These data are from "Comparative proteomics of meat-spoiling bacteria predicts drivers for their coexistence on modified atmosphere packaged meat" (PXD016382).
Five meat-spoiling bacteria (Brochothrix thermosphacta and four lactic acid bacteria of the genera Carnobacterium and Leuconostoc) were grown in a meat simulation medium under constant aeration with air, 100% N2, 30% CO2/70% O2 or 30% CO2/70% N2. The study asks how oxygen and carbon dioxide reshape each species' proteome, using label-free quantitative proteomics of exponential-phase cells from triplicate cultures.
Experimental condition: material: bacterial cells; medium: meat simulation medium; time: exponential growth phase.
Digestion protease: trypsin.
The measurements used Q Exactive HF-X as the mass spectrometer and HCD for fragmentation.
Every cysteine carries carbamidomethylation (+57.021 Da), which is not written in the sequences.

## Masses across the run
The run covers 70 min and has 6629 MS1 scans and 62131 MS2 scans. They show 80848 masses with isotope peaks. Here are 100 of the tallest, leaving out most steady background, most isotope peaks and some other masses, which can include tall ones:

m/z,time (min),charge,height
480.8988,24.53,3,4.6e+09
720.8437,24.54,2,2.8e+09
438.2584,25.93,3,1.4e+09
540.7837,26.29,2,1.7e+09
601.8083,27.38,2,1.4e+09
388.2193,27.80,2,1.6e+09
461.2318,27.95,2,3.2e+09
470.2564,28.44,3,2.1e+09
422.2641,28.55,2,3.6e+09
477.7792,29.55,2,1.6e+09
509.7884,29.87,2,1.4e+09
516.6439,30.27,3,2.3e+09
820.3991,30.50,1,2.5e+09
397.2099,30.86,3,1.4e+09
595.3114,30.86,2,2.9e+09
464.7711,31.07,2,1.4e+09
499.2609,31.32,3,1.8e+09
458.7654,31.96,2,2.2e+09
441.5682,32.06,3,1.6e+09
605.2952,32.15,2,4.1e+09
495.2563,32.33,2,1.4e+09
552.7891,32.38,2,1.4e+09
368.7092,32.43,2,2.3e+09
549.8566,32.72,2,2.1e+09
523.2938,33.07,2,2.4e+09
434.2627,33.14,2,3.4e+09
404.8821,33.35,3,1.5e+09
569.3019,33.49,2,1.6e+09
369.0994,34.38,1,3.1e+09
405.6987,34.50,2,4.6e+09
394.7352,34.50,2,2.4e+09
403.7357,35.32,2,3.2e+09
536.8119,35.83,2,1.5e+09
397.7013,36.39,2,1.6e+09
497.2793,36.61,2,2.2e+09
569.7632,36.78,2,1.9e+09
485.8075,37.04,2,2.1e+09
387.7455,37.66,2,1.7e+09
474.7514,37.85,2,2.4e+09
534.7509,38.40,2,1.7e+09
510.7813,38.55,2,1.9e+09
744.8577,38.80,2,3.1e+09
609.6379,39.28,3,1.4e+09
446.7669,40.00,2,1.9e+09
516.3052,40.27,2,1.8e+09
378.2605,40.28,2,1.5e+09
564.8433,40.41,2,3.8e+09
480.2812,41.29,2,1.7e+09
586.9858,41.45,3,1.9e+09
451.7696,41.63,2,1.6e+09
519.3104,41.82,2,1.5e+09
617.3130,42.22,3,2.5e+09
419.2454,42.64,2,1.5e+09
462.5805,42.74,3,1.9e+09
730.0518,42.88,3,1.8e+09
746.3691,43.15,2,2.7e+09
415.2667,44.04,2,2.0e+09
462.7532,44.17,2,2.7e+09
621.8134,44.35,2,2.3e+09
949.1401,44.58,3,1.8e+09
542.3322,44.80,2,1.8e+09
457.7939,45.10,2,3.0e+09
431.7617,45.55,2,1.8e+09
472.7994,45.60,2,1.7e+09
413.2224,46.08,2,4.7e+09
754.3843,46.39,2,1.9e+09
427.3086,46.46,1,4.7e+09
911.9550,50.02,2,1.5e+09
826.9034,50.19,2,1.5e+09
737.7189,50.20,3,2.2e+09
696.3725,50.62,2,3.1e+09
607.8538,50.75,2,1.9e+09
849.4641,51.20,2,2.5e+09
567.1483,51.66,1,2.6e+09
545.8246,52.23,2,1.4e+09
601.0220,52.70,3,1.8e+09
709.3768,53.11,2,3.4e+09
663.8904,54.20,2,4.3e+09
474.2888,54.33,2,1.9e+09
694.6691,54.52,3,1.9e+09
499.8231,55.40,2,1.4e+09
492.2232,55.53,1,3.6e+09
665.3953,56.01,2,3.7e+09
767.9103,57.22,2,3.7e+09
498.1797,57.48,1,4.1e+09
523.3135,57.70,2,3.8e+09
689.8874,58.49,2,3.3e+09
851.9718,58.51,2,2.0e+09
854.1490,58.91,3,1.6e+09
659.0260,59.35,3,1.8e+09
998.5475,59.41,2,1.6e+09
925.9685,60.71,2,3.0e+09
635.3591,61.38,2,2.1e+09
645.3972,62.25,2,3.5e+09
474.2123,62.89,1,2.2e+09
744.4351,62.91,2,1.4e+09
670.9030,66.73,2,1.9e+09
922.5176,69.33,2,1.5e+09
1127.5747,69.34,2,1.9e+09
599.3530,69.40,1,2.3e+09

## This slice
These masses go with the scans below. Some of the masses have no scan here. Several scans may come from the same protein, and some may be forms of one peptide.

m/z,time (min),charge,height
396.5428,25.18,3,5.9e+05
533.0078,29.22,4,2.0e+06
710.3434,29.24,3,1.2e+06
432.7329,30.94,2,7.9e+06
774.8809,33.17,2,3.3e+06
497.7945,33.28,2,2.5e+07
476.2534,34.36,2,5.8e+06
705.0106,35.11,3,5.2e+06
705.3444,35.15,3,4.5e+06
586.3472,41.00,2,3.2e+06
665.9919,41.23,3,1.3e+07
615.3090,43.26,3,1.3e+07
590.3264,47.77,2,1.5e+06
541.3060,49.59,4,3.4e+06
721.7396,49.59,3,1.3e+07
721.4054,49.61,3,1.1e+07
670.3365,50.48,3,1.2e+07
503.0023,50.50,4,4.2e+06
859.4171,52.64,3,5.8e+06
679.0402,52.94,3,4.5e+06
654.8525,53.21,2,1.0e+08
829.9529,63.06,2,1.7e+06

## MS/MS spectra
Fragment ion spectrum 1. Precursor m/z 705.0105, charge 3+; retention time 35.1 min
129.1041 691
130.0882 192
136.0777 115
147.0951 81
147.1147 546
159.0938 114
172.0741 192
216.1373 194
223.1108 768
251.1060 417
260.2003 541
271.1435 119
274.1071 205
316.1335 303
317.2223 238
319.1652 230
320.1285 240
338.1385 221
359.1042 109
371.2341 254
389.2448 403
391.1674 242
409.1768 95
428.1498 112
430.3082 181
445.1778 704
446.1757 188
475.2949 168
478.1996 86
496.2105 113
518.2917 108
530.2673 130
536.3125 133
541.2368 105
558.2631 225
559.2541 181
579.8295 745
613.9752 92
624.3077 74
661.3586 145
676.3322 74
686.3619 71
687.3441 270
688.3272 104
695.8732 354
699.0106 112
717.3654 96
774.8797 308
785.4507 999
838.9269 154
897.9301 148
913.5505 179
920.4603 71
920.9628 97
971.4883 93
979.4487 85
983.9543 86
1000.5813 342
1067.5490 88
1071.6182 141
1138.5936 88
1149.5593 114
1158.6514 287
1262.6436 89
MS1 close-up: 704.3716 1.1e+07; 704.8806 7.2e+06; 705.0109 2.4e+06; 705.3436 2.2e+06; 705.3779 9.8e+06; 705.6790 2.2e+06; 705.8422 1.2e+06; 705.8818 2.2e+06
Peptide: SGEYKDIMSQSRPVTDGDK 0.90
Source protein: Signal peptide peptidase SppA (sppA, A0AAW9K6V7)
Fragment ions:
129.10 y1-H2O
147.11 y1
774.88 y14 2+
319.17 y3
274.11 b3
130.09 y1-NH3
838.93 y15 2+
897.93 b16 2+
136.08 immonium Y
699.01 precursor-H2O 3+
920.96 y16 2+ isotope
717.37 y13 2+
613.98 y16 3+
983.95 b18 2+
920.46 y16 2+
Further peaks fit a co-eluting peptide: SYSASKPEELGIK, charge 2, m/z 704.87; its peaks: b2 251.11, y2 260.20, y3 317.22, b3 338.14, b4 409.18, y4 430.31, b5 496.21, b6 624.31, y7 785.45, y8 913.55, b9 979.45, y9 1000.58, y10 1071.62, b11 1149.56, y11 1158.65, b12 1262.64

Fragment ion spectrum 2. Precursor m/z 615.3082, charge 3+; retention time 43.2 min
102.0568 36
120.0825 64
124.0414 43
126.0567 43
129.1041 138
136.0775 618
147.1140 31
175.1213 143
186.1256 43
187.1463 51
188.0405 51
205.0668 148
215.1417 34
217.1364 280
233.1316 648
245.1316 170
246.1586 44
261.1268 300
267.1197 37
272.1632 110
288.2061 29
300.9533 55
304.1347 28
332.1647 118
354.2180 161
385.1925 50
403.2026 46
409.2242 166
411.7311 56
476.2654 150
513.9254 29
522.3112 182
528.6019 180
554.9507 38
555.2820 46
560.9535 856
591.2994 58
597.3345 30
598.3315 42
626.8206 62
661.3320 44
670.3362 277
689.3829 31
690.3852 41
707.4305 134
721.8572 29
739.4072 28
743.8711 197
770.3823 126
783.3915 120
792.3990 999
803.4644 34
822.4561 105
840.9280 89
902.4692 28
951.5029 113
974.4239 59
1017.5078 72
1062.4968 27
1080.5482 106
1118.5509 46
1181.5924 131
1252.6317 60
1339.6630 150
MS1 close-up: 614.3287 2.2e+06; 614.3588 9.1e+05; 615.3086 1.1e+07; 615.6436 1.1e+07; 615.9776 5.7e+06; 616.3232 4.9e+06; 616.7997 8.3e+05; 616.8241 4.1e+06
Peptide: YPPFSATEEDGKIYAR 0.99
Source protein: Probable succinyl-diaminopimelate desuccinylase (RAK27_11015, A0AAW9K3S5)
Fragment ions:
792.40 y14 2+
560.95 y15 3+
233.13 a2
136.08 immonium Y
261.13 b2
217.14 internal PF-CO
670.34 y12 2+
743.87 y13 2+
522.31 y4
528.60 y14 3+
245.13 internal PF
409.22 y3
354.22 y6 2+
1339.66 y12
175.12 y1
707.43 y6
1181.59 y10
783.39 y14-H2O 2+
332.16 internal PFS
951.50 y8
1080.55 y9
822.46 y7
840.93 y15 2+
120.08 immonium F
626.82 y11 2+
1252.63 y11
591.30 y10 2+
411.73 y7 2+
403.20 internal PFSA
661.33 y12-H2O 2+
246.16 y2
186.13 internal GK
102.06 immonium E

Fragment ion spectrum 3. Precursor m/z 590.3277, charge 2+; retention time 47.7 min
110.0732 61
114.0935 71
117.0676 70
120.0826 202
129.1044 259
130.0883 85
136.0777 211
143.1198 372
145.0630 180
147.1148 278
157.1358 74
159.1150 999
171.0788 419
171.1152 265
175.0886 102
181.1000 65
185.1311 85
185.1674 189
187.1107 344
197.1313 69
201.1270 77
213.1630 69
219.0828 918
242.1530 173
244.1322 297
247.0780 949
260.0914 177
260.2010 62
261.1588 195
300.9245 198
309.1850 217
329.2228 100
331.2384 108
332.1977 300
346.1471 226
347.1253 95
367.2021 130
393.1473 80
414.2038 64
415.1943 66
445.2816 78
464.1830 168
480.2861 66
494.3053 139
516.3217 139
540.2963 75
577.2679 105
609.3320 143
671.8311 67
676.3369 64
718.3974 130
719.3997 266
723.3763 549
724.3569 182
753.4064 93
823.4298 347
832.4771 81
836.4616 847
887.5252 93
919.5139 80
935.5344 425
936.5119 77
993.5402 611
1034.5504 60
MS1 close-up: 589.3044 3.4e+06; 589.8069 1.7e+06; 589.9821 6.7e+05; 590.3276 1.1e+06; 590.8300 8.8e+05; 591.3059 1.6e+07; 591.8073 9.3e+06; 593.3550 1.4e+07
Peptide: SVGLVDEIGYK 0.99
Source protein: Signal peptide peptidase SppA (sppA, A0AAW9K6V7)
Fragment ions:
159.12 a2
993.54 y9
823.43 y7
187.11 b2
244.13 b3
147.11 y1
129.10 y1-H2O
136.08 immonium Y
724.36 y6
609.33 y5
367.20 y3
130.09 y1-NH3
936.51 y8
480.29 y4
Further peaks fit a co-eluting peptide: DMVINDYAIK, charge 2, m/z 591.31; its peaks: b2 247.08, y2 260.20, y3 331.24, b3 346.15, y4 494.31, y6 723.38, y7 836.46, y8 935.53

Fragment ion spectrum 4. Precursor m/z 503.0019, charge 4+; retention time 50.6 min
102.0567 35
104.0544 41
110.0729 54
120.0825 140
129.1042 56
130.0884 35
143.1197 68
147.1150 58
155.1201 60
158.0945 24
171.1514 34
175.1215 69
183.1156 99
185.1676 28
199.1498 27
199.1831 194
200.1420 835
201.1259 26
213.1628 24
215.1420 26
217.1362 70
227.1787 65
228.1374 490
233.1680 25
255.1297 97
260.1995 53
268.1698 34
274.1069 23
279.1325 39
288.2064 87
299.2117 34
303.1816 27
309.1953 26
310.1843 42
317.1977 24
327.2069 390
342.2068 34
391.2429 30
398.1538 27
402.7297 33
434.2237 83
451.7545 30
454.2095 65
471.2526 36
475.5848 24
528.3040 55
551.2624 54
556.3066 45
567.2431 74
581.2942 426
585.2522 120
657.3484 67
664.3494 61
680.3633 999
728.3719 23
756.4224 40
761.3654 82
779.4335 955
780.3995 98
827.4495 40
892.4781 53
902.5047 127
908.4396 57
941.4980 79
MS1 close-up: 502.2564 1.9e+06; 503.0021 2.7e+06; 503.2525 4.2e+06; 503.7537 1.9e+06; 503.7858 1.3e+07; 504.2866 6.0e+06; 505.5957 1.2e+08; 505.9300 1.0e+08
Peptide: TAHGSMPSEGINAVEHMLK 0.90
Source protein: Probable succinyl-diaminopimelate desuccinylase (RAK27_11015, A0AAW9K3S5)
Fragment ions:
585.25 b6
941.50 y8
567.24 b6-H2O
657.35 y5
454.21 b5
664.35 y12 2+
147.12 y1
129.10 y1-H2O
528.30 y4
110.07 immonium H
260.20 y2
556.31 y10 2+
104.05 immonium M
756.42 y6
827.45 y7
471.25 y8 2+
102.06 immonium E
130.09 y1-NH3
391.24 y3
475.58 y13 3+

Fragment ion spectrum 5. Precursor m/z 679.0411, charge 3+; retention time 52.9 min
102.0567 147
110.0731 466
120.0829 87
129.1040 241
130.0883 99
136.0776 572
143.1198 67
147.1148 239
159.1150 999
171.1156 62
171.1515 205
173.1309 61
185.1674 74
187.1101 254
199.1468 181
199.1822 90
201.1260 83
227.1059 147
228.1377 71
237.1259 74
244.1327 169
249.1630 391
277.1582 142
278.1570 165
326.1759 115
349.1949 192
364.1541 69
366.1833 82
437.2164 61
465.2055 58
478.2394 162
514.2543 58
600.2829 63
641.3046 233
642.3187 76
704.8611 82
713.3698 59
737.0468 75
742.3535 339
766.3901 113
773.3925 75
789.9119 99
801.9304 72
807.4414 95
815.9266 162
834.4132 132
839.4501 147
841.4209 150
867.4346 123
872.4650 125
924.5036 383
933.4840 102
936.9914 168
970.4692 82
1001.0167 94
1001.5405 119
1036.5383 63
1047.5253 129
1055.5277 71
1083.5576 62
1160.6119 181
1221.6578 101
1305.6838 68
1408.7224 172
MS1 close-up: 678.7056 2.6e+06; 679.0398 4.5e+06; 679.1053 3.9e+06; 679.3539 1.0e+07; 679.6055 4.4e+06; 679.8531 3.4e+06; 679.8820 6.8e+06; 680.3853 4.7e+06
Peptide: SVGLVDEIGYKEDAINALK with an M+1 precursor 0.90
Source protein: Signal peptide peptidase SppA (sppA, A0AAW9K6V7)
Fragment ions:
159.12 a2
136.08 immonium Y
924.50 y17 2+
187.11 b2
129.10 y1-H2O
147.11 y1
244.13 b3
478.24 internal GYKE
839.45 y15 2+
102.06 immonium E
1221.66 y11
130.09 y1-NH3
789.91 y14 2+

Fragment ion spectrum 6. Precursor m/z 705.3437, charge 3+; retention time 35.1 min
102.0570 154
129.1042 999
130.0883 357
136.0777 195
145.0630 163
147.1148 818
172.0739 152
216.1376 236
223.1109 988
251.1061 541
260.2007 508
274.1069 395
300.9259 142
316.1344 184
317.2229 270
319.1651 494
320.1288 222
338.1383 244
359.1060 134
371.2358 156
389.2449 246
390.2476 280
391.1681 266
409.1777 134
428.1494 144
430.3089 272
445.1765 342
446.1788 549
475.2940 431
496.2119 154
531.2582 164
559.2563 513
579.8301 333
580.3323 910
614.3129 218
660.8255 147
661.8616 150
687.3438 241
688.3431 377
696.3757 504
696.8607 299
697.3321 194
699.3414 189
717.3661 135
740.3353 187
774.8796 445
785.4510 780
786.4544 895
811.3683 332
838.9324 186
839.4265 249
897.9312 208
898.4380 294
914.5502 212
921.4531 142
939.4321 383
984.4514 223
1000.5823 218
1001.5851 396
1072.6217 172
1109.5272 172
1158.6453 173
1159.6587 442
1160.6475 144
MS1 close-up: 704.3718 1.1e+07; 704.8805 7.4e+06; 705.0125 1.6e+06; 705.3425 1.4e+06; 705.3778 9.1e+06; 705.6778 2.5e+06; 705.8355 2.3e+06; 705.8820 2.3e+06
Peptide: SGEYKDIMSQSRPVTDGDK with an M+1 precursor 0.99
Source protein: Signal peptide peptidase SppA (sppA, A0AAW9K6V7)
Fragment ions:
129.10 y1-H2O
147.11 y1
319.17 y3
774.88 y14 2+
274.11 b3
130.09 y1-NH3
898.44 b16 2+ isotope
839.43 y15 2+ isotope
897.93 b16 2+
136.08 immonium Y
838.93 y15 2+
145.06 b2
102.06 immonium E
660.83 y12 2+
717.37 y13 2+

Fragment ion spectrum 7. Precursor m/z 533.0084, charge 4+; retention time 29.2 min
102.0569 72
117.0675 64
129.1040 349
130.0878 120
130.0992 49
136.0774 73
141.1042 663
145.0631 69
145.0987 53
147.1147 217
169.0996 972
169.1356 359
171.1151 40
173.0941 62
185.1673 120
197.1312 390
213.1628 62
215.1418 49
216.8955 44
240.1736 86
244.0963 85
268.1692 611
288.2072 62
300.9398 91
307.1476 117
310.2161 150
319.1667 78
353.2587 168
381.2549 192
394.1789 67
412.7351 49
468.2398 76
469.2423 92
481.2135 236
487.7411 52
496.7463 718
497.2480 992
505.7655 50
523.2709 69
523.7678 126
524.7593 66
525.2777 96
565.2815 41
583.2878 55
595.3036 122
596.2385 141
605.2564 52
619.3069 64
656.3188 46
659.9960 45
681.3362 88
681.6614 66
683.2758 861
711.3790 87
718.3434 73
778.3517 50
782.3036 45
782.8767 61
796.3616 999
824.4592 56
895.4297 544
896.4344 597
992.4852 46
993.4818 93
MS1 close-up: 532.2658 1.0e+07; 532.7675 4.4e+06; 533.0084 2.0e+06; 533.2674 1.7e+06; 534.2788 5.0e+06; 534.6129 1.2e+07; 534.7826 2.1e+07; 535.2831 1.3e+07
Against scan 1, this peptide measures about 15.99 Da heavier. Recurring here: that scan's y1 and y3. Shifted by that mass, divided by the ion's charge: scan 1's y14 2+ to 782.88, y16 3+ to 619.31.
Peptide: SGEYKDIM(ox)SQSRPVTDGDK 0.90
Source protein: Signal peptide peptidase SppA (sppA, A0AAW9K6V7)
Fragment ions:
129.10 y1-H2O
147.11 y1
595.30 y11 2+
130.09 y1-NH3
681.34 y18 3+
319.17 y3
136.08 immonium Y
102.06 immonium E
145.06 b2
117.07 a2
619.31 y16 3+
782.88 y14 2+

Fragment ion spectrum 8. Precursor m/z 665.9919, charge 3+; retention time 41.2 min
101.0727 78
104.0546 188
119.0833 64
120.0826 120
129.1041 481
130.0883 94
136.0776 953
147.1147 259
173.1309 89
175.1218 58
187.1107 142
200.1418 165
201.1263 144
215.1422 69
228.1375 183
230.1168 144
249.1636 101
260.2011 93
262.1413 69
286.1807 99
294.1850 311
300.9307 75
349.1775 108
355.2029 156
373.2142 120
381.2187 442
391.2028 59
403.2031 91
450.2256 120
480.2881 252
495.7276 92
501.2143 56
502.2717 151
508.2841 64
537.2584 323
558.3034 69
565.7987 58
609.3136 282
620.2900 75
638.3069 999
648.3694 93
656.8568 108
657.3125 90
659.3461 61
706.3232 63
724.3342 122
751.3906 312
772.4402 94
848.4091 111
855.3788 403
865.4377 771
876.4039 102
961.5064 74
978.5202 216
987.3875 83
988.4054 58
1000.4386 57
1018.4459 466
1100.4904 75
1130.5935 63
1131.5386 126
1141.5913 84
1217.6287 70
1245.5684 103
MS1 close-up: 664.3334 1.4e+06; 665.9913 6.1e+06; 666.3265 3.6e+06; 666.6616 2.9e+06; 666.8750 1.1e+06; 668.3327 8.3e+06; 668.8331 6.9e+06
Peptide: unidentified

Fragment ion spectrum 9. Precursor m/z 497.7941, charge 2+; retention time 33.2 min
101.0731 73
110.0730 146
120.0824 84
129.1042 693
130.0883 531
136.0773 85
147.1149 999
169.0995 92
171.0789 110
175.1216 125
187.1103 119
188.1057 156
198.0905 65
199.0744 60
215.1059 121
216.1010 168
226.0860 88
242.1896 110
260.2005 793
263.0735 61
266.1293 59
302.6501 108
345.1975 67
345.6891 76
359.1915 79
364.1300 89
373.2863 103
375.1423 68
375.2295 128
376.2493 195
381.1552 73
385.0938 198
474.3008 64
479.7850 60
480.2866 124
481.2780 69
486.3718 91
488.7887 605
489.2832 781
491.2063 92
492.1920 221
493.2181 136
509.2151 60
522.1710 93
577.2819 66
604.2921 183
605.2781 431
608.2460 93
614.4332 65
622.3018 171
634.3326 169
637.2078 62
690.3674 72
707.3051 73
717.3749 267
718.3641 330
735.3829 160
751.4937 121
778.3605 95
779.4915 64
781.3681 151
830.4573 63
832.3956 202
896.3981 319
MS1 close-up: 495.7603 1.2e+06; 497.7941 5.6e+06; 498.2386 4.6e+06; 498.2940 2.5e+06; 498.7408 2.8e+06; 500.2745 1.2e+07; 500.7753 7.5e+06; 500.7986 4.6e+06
Peptide: QDHQLILK 0.99
Source protein: Probable succinyl-diaminopimelate desuccinylase (RAK27_11015, A0AAW9K3S5)
Fragment ions:
147.11 y1
260.20 y2
489.28 precursor-NH3 2+
129.10 y1-H2O
488.79 precursor-H2O 2+
130.09 y1-NH3
605.28 b5-NH3
718.36 b6-NH3
717.37 b6-H2O
492.19 b4-NH3
376.25 y6 2+
604.29 b5-H2O
622.30 b5
216.10 a2
735.38 b6
110.07 immonium H
751.49 y6
242.19 y2-H2O
302.65 b5-H2O 2+
373.29 y3
491.21 b4-H2O
486.37 y4
364.13 b3-NH3
226.09 b2-H2O
359.19 b6-H2O 2+
381.16 b3
101.07 a1
614.43 y5
830.46 b7-H2O
509.22 b4
266.13 internal HQ
Further peaks fit a co-eluting peptide: VDM(ox)CVDLK, charge 2, m/z 498.24; its peaks: b2 215.11, y3 375.23, y4 474.30, y5 634.33, y6 781.37, y7 896.40

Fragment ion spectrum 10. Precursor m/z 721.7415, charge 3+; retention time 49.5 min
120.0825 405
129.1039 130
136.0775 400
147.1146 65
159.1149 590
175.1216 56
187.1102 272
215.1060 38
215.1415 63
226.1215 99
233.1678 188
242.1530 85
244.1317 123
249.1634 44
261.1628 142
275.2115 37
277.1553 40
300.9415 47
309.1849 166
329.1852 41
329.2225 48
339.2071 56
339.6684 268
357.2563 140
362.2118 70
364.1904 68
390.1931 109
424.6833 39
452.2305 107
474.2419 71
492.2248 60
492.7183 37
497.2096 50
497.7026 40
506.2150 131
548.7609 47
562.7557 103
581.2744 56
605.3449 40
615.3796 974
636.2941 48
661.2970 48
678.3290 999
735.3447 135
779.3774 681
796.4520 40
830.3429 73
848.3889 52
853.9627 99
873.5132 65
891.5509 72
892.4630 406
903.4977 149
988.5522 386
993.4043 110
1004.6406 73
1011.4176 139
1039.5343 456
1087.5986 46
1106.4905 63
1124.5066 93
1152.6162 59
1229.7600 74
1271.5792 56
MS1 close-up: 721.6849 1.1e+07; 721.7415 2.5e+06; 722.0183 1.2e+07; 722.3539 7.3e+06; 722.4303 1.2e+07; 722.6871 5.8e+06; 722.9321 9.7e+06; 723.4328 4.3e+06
Peptide: SVGLVDEIGYKEDAINALKK with an M+1 precursor 0.90
Source protein: Signal peptide peptidase SppA (sppA, A0AAW9K6V7)
Fragment ions:
159.11 a2
136.08 immonium Y
988.55 y18 2+
187.11 b2
903.50 y16 2+
129.10 y1-H2O
244.13 b3
226.12 b3-H2O
853.96 y15 2+
147.11 y1
339.21 b4-H2O
796.45 y14 2+
275.21 y2

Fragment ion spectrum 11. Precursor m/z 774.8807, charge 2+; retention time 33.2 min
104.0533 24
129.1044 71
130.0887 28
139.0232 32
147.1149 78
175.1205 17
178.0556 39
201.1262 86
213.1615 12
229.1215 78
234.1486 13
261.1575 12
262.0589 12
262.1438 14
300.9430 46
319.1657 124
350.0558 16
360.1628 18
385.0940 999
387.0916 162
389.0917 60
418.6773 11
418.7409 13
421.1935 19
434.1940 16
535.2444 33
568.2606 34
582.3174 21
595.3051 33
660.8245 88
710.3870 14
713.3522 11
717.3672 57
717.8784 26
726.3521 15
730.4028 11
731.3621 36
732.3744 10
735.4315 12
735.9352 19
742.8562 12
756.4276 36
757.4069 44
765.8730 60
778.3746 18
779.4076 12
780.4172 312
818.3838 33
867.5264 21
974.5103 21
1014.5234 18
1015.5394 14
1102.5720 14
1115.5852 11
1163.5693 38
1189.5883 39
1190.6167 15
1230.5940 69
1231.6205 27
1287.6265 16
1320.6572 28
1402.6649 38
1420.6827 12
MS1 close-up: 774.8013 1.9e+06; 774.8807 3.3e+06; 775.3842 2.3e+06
Relative to scan 1, the neutral mass is about 564.26 Da lighter. Recurring here: scan 1's y1, y3 and y13 2+.
Peptide: DIMSQSRPVTDGDK 0.99
Source protein: Signal peptide peptidase SppA (sppA, A0AAW9K6V7)
Fragment ions:
319.17 y3
660.82 y12 2+
201.13 a2
229.12 b2
147.11 y1
129.10 y1-H2O
1230.59 b11
765.87 precursor-H2O 2+
717.37 y13 2+
1189.59 y11
731.36 y7
535.24 y5
595.31 y11 2+
130.09 y1-NH3
104.05 immonium M
974.51 y9
1014.52 b9
360.16 b3
1287.63 b12
434.19 y4
262.14 y2
1102.57 y10
713.35 y7-H2O

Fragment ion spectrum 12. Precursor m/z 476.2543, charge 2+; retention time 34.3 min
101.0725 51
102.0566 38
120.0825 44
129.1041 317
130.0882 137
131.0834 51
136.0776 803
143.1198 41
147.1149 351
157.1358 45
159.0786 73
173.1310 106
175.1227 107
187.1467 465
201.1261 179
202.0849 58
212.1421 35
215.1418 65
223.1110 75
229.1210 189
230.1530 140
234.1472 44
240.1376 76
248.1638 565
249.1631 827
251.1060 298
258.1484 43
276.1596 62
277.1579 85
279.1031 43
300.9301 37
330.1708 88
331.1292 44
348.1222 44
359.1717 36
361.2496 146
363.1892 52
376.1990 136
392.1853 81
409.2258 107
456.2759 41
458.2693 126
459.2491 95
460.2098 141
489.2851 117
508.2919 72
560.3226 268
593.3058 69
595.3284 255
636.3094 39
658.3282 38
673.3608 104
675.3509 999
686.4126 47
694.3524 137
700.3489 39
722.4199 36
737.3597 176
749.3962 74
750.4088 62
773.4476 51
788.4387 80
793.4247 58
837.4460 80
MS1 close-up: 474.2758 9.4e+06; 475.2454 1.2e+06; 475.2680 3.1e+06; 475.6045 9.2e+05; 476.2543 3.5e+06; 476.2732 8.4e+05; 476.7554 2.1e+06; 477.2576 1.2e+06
Peptide: YIDAISNR 0.90
Source protein: TetR/AcrR family transcriptional regulator (RAK27_00130, A0AAW9JUA2)
Fragment ions:
675.35 y6
249.16 a2
136.08 immonium Y
560.32 y5
376.20 y3
489.29 y4
175.12 y1
277.16 b2
392.19 b3
788.44 y7
658.33 y6-NH3
359.17 y3-NH3

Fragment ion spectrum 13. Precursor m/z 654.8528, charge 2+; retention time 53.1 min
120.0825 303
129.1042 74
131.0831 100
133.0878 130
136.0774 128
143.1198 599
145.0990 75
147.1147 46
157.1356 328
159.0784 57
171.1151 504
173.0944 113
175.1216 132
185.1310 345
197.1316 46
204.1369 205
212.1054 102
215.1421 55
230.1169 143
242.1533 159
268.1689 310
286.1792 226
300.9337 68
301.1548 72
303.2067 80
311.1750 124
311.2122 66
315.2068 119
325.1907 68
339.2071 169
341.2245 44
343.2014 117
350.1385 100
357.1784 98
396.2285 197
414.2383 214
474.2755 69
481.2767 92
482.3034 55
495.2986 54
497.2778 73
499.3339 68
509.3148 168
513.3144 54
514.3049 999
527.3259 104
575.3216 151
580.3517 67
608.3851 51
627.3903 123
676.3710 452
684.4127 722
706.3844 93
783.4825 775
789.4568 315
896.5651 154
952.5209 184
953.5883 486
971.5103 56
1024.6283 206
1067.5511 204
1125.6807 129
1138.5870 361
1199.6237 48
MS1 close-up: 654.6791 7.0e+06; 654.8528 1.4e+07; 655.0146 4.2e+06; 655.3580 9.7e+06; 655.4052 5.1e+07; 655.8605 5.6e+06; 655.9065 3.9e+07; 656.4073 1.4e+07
Peptide: AVADYLTTALN(deam)R 0.95
Source protein: Probable succinyl-diaminopimelate desuccinylase (RAK27_11015, A0AAW9K3S5)
Fragment ions:
143.12 a2
171.12 b2
676.37 y6
1138.59 y10
789.46 y7
268.17 internal TAL-H2O
286.18 internal TAL
1067.55 y9
952.52 y8
242.15 b3
575.32 y5
175.12 y1
136.08 immonium Y
350.14 internal ADY
357.18 b4
474.28 y4

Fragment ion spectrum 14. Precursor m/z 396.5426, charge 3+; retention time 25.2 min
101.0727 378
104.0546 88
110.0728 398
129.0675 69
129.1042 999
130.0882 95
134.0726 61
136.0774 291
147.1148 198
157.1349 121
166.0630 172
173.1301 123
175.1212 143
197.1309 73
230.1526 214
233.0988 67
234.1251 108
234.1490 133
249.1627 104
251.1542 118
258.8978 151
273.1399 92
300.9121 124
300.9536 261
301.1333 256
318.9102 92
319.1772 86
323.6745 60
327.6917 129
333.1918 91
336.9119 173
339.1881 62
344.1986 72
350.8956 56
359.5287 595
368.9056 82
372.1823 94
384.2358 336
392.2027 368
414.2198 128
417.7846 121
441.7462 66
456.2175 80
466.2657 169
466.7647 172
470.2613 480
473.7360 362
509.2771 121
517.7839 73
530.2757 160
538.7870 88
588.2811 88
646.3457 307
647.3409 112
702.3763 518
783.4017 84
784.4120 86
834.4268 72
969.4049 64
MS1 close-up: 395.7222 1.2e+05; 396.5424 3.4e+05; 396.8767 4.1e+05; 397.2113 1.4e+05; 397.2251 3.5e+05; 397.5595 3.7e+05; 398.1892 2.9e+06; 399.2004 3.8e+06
Peptide: GAIYHHFQSK 0.99
Source protein: TetR/AcrR family transcriptional regulator (RAK27_00130, A0AAW9JUA2)
Fragment ions:
129.10 y1-H2O
110.07 immonium H
101.07 a2
392.20 y6 2+
473.74 y7 2+
646.35 y5
136.08 immonium Y
147.11 y1
530.28 y8 2+
234.15 y2
414.22 internal IYH
509.28 y4
130.09 y1-NH3
783.40 y6
344.20 y3-H2O
129.07 b2
323.67 y5 2+

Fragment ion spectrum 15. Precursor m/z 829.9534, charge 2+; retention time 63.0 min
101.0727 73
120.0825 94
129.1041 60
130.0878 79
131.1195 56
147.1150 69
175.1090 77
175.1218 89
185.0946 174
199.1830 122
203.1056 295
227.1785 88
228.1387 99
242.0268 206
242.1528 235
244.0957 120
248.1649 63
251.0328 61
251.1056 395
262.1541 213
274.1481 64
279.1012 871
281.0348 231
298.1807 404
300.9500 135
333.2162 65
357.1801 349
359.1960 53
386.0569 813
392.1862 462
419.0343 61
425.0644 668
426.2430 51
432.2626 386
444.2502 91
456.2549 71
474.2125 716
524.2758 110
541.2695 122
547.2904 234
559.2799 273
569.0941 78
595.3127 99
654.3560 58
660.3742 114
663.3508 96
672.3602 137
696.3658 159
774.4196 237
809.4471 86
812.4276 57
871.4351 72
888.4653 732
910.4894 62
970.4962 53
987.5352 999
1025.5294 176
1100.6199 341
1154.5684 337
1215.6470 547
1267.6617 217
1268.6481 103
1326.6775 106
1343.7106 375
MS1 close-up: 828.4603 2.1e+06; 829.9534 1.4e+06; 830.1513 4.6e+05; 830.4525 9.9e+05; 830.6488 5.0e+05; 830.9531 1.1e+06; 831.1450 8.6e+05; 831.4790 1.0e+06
Peptide: TTIQDIVNNLDGLSR 0.99
Source protein: TetR/AcrR family transcriptional regulator (RAK27_00130, A0AAW9JUA2)
Fragment ions:
987.54 y9
888.47 y8
1215.65 y11
298.18 b3-H2O
432.26 y4
1343.71 y12
357.18 internal IQD
1100.62 y10
203.11 b2
559.28 b5
774.42 y7
242.15 internal IQ
547.29 y5
262.15 y2
185.09 b2-H2O
672.36 b6
541.27 b5-H2O
244.10 internal QD
660.37 y6
1326.68 y12-NH3
228.14 internal NL
663.35 y12-H2O 2+
444.25 b4
175.12 y1
175.11 a2
101.07 immonium Q
871.44 y8-NH3
654.36 b6-H2O
426.24 b4-H2O
Further peaks fit a co-eluting peptide: DYLIEDTLTAFETK, charge 2, m/z 829.92; its peaks: y1 147.12, y2 248.16, b2 279.10, b3 392.19, y4 524.28, y5 595.31, y6 696.37, y7 809.45, y9 1025.53, y10 1154.57, y11 1267.66

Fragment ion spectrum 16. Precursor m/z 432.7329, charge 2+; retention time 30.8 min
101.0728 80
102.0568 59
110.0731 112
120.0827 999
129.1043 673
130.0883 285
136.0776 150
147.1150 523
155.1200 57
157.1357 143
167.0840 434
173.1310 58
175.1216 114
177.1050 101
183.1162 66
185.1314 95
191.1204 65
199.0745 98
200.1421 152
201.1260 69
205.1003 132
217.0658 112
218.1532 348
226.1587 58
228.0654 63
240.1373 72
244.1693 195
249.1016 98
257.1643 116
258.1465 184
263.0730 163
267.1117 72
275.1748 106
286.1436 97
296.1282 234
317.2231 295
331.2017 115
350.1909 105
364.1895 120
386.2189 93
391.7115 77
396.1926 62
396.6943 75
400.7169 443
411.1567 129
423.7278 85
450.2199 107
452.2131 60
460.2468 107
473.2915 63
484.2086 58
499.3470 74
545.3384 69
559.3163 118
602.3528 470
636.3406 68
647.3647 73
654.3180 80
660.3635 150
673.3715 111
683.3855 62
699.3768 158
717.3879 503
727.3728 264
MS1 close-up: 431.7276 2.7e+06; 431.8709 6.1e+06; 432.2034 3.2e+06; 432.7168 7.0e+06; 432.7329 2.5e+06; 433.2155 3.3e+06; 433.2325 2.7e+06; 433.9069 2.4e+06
Peptide: FGTVESPK 0.99
Source protein: Signal peptide peptidase SppA (sppA, A0AAW9K6V7)
Fragment ions:
120.08 immonium F
129.10 y1-H2O
147.12 y1
717.39 y7
130.09 y1-NH3
244.17 y2
258.15 internal GTV
699.38 y7-H2O
660.36 y6
205.10 b2
559.32 y5
331.20 y3
460.25 y4
350.19 y7-H2O 2+
177.11 a2
423.73 precursor-H2O 2+
240.14 internal GTV-H2O
102.06 immonium E
226.16 y2-H2O

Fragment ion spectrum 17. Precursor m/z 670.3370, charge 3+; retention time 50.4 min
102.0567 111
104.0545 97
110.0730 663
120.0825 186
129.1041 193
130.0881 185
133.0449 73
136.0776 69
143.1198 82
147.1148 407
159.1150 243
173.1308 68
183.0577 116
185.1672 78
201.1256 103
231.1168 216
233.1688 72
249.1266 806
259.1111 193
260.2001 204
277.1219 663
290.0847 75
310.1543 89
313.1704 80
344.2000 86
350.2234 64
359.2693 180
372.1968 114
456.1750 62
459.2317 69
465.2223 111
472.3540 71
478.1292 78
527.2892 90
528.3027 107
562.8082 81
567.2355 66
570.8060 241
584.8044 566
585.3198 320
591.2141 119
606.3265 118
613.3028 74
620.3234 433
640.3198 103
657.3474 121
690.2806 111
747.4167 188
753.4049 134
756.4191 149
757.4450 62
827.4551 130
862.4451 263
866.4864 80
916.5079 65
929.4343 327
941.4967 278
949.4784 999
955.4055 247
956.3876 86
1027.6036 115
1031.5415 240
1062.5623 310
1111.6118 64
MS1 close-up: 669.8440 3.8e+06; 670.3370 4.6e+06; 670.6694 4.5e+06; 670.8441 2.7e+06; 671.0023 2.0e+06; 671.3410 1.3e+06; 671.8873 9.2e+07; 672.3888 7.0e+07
The same neutral mass as scan 4, in a different charge state and at about the same time. The peaks in common include scan 4's y1, y2, y4, y5, y6, y7 and y8.
Peptide: TAHGSMPSEGINAVEHMLK 0.99
Source protein: Probable succinyl-diaminopimelate desuccinylase (RAK27_11015, A0AAW9K3S5)
Fragment ions:
110.07 immonium H
147.11 y1
941.50 y8
955.41 b10
260.20 y2
129.10 y1-H2O
130.09 y1-NH3
756.42 y6
827.46 y7
657.35 y5
102.06 immonium E
528.30 y4
640.32 y5-NH3
104.05 immonium M
310.15 b3
1111.61 y10

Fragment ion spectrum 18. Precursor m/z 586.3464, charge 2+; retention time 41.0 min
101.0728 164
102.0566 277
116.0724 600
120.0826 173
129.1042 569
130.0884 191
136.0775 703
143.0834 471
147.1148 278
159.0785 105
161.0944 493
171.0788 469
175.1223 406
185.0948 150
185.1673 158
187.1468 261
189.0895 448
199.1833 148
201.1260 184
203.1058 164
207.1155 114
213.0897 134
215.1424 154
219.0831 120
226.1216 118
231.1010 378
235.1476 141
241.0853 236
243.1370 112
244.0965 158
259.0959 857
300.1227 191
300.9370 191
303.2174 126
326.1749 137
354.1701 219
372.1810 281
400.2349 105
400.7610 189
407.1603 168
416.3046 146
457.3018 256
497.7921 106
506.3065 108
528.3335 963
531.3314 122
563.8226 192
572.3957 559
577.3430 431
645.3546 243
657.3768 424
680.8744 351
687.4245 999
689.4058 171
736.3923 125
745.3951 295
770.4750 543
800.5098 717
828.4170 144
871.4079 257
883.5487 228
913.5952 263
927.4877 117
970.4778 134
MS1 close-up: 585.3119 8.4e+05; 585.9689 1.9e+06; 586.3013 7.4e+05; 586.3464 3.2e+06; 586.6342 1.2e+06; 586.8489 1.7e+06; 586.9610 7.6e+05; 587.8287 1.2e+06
Peptide: EEIIDGVIKR 0.99
Source protein: TetR/AcrR family transcriptional regulator (RAK27_00130, A0AAW9JUA2)
Fragment ions:
687.42 y6
259.10 b2
800.51 y7
572.40 y5
577.34 precursor-H2O 2+
175.12 y1
231.10 a2
372.18 b3
102.06 a1
913.60 y8
457.30 y8 2+
241.09 b2-H2O
354.17 b3-H2O
400.76 y7 2+
416.30 y3
303.22 y2

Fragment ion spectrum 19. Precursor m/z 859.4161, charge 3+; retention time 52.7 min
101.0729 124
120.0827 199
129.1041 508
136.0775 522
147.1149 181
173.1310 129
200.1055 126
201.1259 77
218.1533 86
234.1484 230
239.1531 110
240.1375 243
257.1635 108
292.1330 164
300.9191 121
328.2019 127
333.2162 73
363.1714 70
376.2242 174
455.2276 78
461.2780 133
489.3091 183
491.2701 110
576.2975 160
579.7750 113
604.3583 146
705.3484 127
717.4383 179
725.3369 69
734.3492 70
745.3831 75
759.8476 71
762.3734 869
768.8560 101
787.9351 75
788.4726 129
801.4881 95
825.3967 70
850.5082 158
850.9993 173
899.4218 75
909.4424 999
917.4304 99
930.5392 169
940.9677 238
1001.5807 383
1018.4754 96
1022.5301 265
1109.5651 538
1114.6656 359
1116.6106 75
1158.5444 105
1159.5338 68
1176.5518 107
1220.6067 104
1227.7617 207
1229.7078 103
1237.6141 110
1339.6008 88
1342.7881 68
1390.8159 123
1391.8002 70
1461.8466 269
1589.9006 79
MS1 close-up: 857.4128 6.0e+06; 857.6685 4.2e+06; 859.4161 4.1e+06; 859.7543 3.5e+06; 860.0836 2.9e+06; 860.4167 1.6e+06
Peptide: EKDQTDSLTGTYQSLFGEDQVSK 0.99
Source protein: Signal peptide peptidase SppA (sppA, A0AAW9K6V7)
Fragment ions:
909.44 y8
762.37 y7
1109.57 y10
136.08 immonium Y
129.10 y1-H2O
1022.53 y9
240.14 b2-H2O
234.15 y2
120.08 immonium F
147.11 y1
292.13 internal YQ
576.30 y5
461.28 y4
173.13 internal SL-CO
705.35 y6
101.07 immonium Q
579.78 b11-H2O 2+
1237.61 y11
1176.55 b11
1158.54 b11-H2O
1220.61 y11-NH3
768.86 b14-H2O 2+
917.43 b8
1018.48 b9
1339.60 b12
455.23 y8 2+
201.13 internal SL
899.42 b8-H2O
333.22 y3
825.40 b15-H2O 2+
734.35 b13 2+
725.34 b13-H2O 2+
1159.53 b11-NH3
Further peaks fit a co-eluting peptide: KQAYLLAEQAILGTAK, charge 2, m/z 859.51; its peaks: y2 218.15, b2 257.16, b3 328.20, y4 376.22, y5 489.31, b4 491.27, b6 717.44, b7 788.47, y8 801.49, y9 930.54, y10 1001.58, y11 1114.67, b10 1116.61, b11 1229.71, b12 1342.79, y13 1390.82, y14 1461.85, y15 1589.90

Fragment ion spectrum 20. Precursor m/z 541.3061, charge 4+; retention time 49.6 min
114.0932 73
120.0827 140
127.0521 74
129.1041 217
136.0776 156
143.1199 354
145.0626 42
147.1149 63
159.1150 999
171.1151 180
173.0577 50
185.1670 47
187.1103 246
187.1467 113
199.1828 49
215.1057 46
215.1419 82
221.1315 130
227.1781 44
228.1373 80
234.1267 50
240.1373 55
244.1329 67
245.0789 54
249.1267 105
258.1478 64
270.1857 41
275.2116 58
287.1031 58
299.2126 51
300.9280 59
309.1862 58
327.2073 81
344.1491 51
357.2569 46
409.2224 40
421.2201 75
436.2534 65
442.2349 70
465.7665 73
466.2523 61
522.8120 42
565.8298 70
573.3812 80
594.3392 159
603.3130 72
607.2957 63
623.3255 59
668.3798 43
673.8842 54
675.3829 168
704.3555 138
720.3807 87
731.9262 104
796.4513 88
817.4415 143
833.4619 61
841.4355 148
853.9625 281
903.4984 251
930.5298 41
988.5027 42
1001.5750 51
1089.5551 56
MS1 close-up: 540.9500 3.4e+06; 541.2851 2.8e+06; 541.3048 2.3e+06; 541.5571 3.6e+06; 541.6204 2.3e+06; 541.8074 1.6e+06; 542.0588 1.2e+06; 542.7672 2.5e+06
Relative to scan 3, the neutral mass is about 982.55 Da heavier. The peaks in common include scan 3's b2, b3 and y1.
Peptide: SVGLVDEIGYKEDAINALKK 0.99
Source protein: Signal peptide peptidase SppA (sppA, A0AAW9K6V7)
Fragment ions:
159.12 a2
853.96 y15 2+
903.50 y16 2+
187.11 b2
129.10 y1-H2O
675.38 y12 2+
136.08 immonium Y
731.93 y13 2+
796.45 y14 2+
573.38 y5
244.13 b3
147.11 y1
275.21 y2
344.15 internal VDE
1001.58 y9
270.19 internal VGL
Further peaks fit a co-eluting peptide: GDNFGSLIITHYQR, charge 3, m/z 540.95; its peaks: b2 173.06, b3 287.10, y5 704.36, y6 817.44, y7 930.53

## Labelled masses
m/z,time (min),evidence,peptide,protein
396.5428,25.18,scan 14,GAIYHHFQSK,TetR/AcrR family transcriptional regulator (A0AAW9JUA2)
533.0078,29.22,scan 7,SGEYKDIM(ox)SQSRPVTDGDK,sppA
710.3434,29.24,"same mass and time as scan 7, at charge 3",SGEYKDIM(ox)SQSRPVTDGDK,sppA
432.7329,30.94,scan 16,FGTVESPK,sppA
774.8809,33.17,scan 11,DIMSQSRPVTDGDK,sppA
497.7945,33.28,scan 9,QDHQLILK,Probable succinyl-diaminopimelate desuccinylase (A0AAW9K3S5)
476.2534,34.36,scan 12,YIDAISNR,TetR/AcrR family transcriptional regulator (A0AAW9JUA2)
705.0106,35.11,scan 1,SGEYKDIMSQSRPVTDGDK,sppA
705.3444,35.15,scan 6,SGEYKDIMSQSRPVTDGDK with an M+1 precursor,sppA
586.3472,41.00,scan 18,EEIIDGVIKR,TetR/AcrR family transcriptional regulator (A0AAW9JUA2)
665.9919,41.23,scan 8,unknown,-
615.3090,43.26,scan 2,YPPFSATEEDGKIYAR,Probable succinyl-diaminopimelate desuccinylase (A0AAW9K3S5)
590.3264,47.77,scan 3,SVGLVDEIGYK,sppA
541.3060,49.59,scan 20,SVGLVDEIGYKEDAINALKK,sppA
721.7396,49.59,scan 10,SVGLVDEIGYKEDAINALKK with an M+1 precursor,sppA
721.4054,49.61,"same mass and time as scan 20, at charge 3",SVGLVDEIGYKEDAINALKK,sppA
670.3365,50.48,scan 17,TAHGSMPSEGINAVEHMLK,Probable succinyl-diaminopimelate desuccinylase (A0AAW9K3S5)
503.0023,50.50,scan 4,TAHGSMPSEGINAVEHMLK,Probable succinyl-diaminopimelate desuccinylase (A0AAW9K3S5)
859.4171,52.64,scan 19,EKDQTDSLTGTYQSLFGEDQVSK,sppA
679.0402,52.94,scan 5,SVGLVDEIGYKEDAINALK with an M+1 precursor,sppA
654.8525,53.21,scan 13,AVADYLTTALN(deam)R,Probable succinyl-diaminopimelate desuccinylase (A0AAW9K3S5)
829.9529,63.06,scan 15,TTIQDIVNNLDGLSR,TetR/AcrR family transcriptional regulator (A0AAW9JUA2)

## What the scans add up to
- Scans 1, 3, 5, 6, 7, 10, 11, 16, 19 and 20: 7 peptides of Signal peptide peptidase SppA (sppA, A0AAW9K6V7). These scans cover residues 32-54, 200-218, 263-282 and 330-337 of its 345 residues.
- Scans 2, 4, 9, 13 and 17: 4 peptides of Probable succinyl-diaminopimelate desuccinylase (RAK27_11015, A0AAW9K3S5). These scans cover residues 25-36, 86-101, 189-207 and 261-268 of its 386 residues.
- Scans 12, 14, 15 and 18: 4 peptides of TetR/AcrR family transcriptional regulator (RAK27_00130, A0AAW9JUA2). These scans cover residues 30-64 and 71-78 of its 216 residues.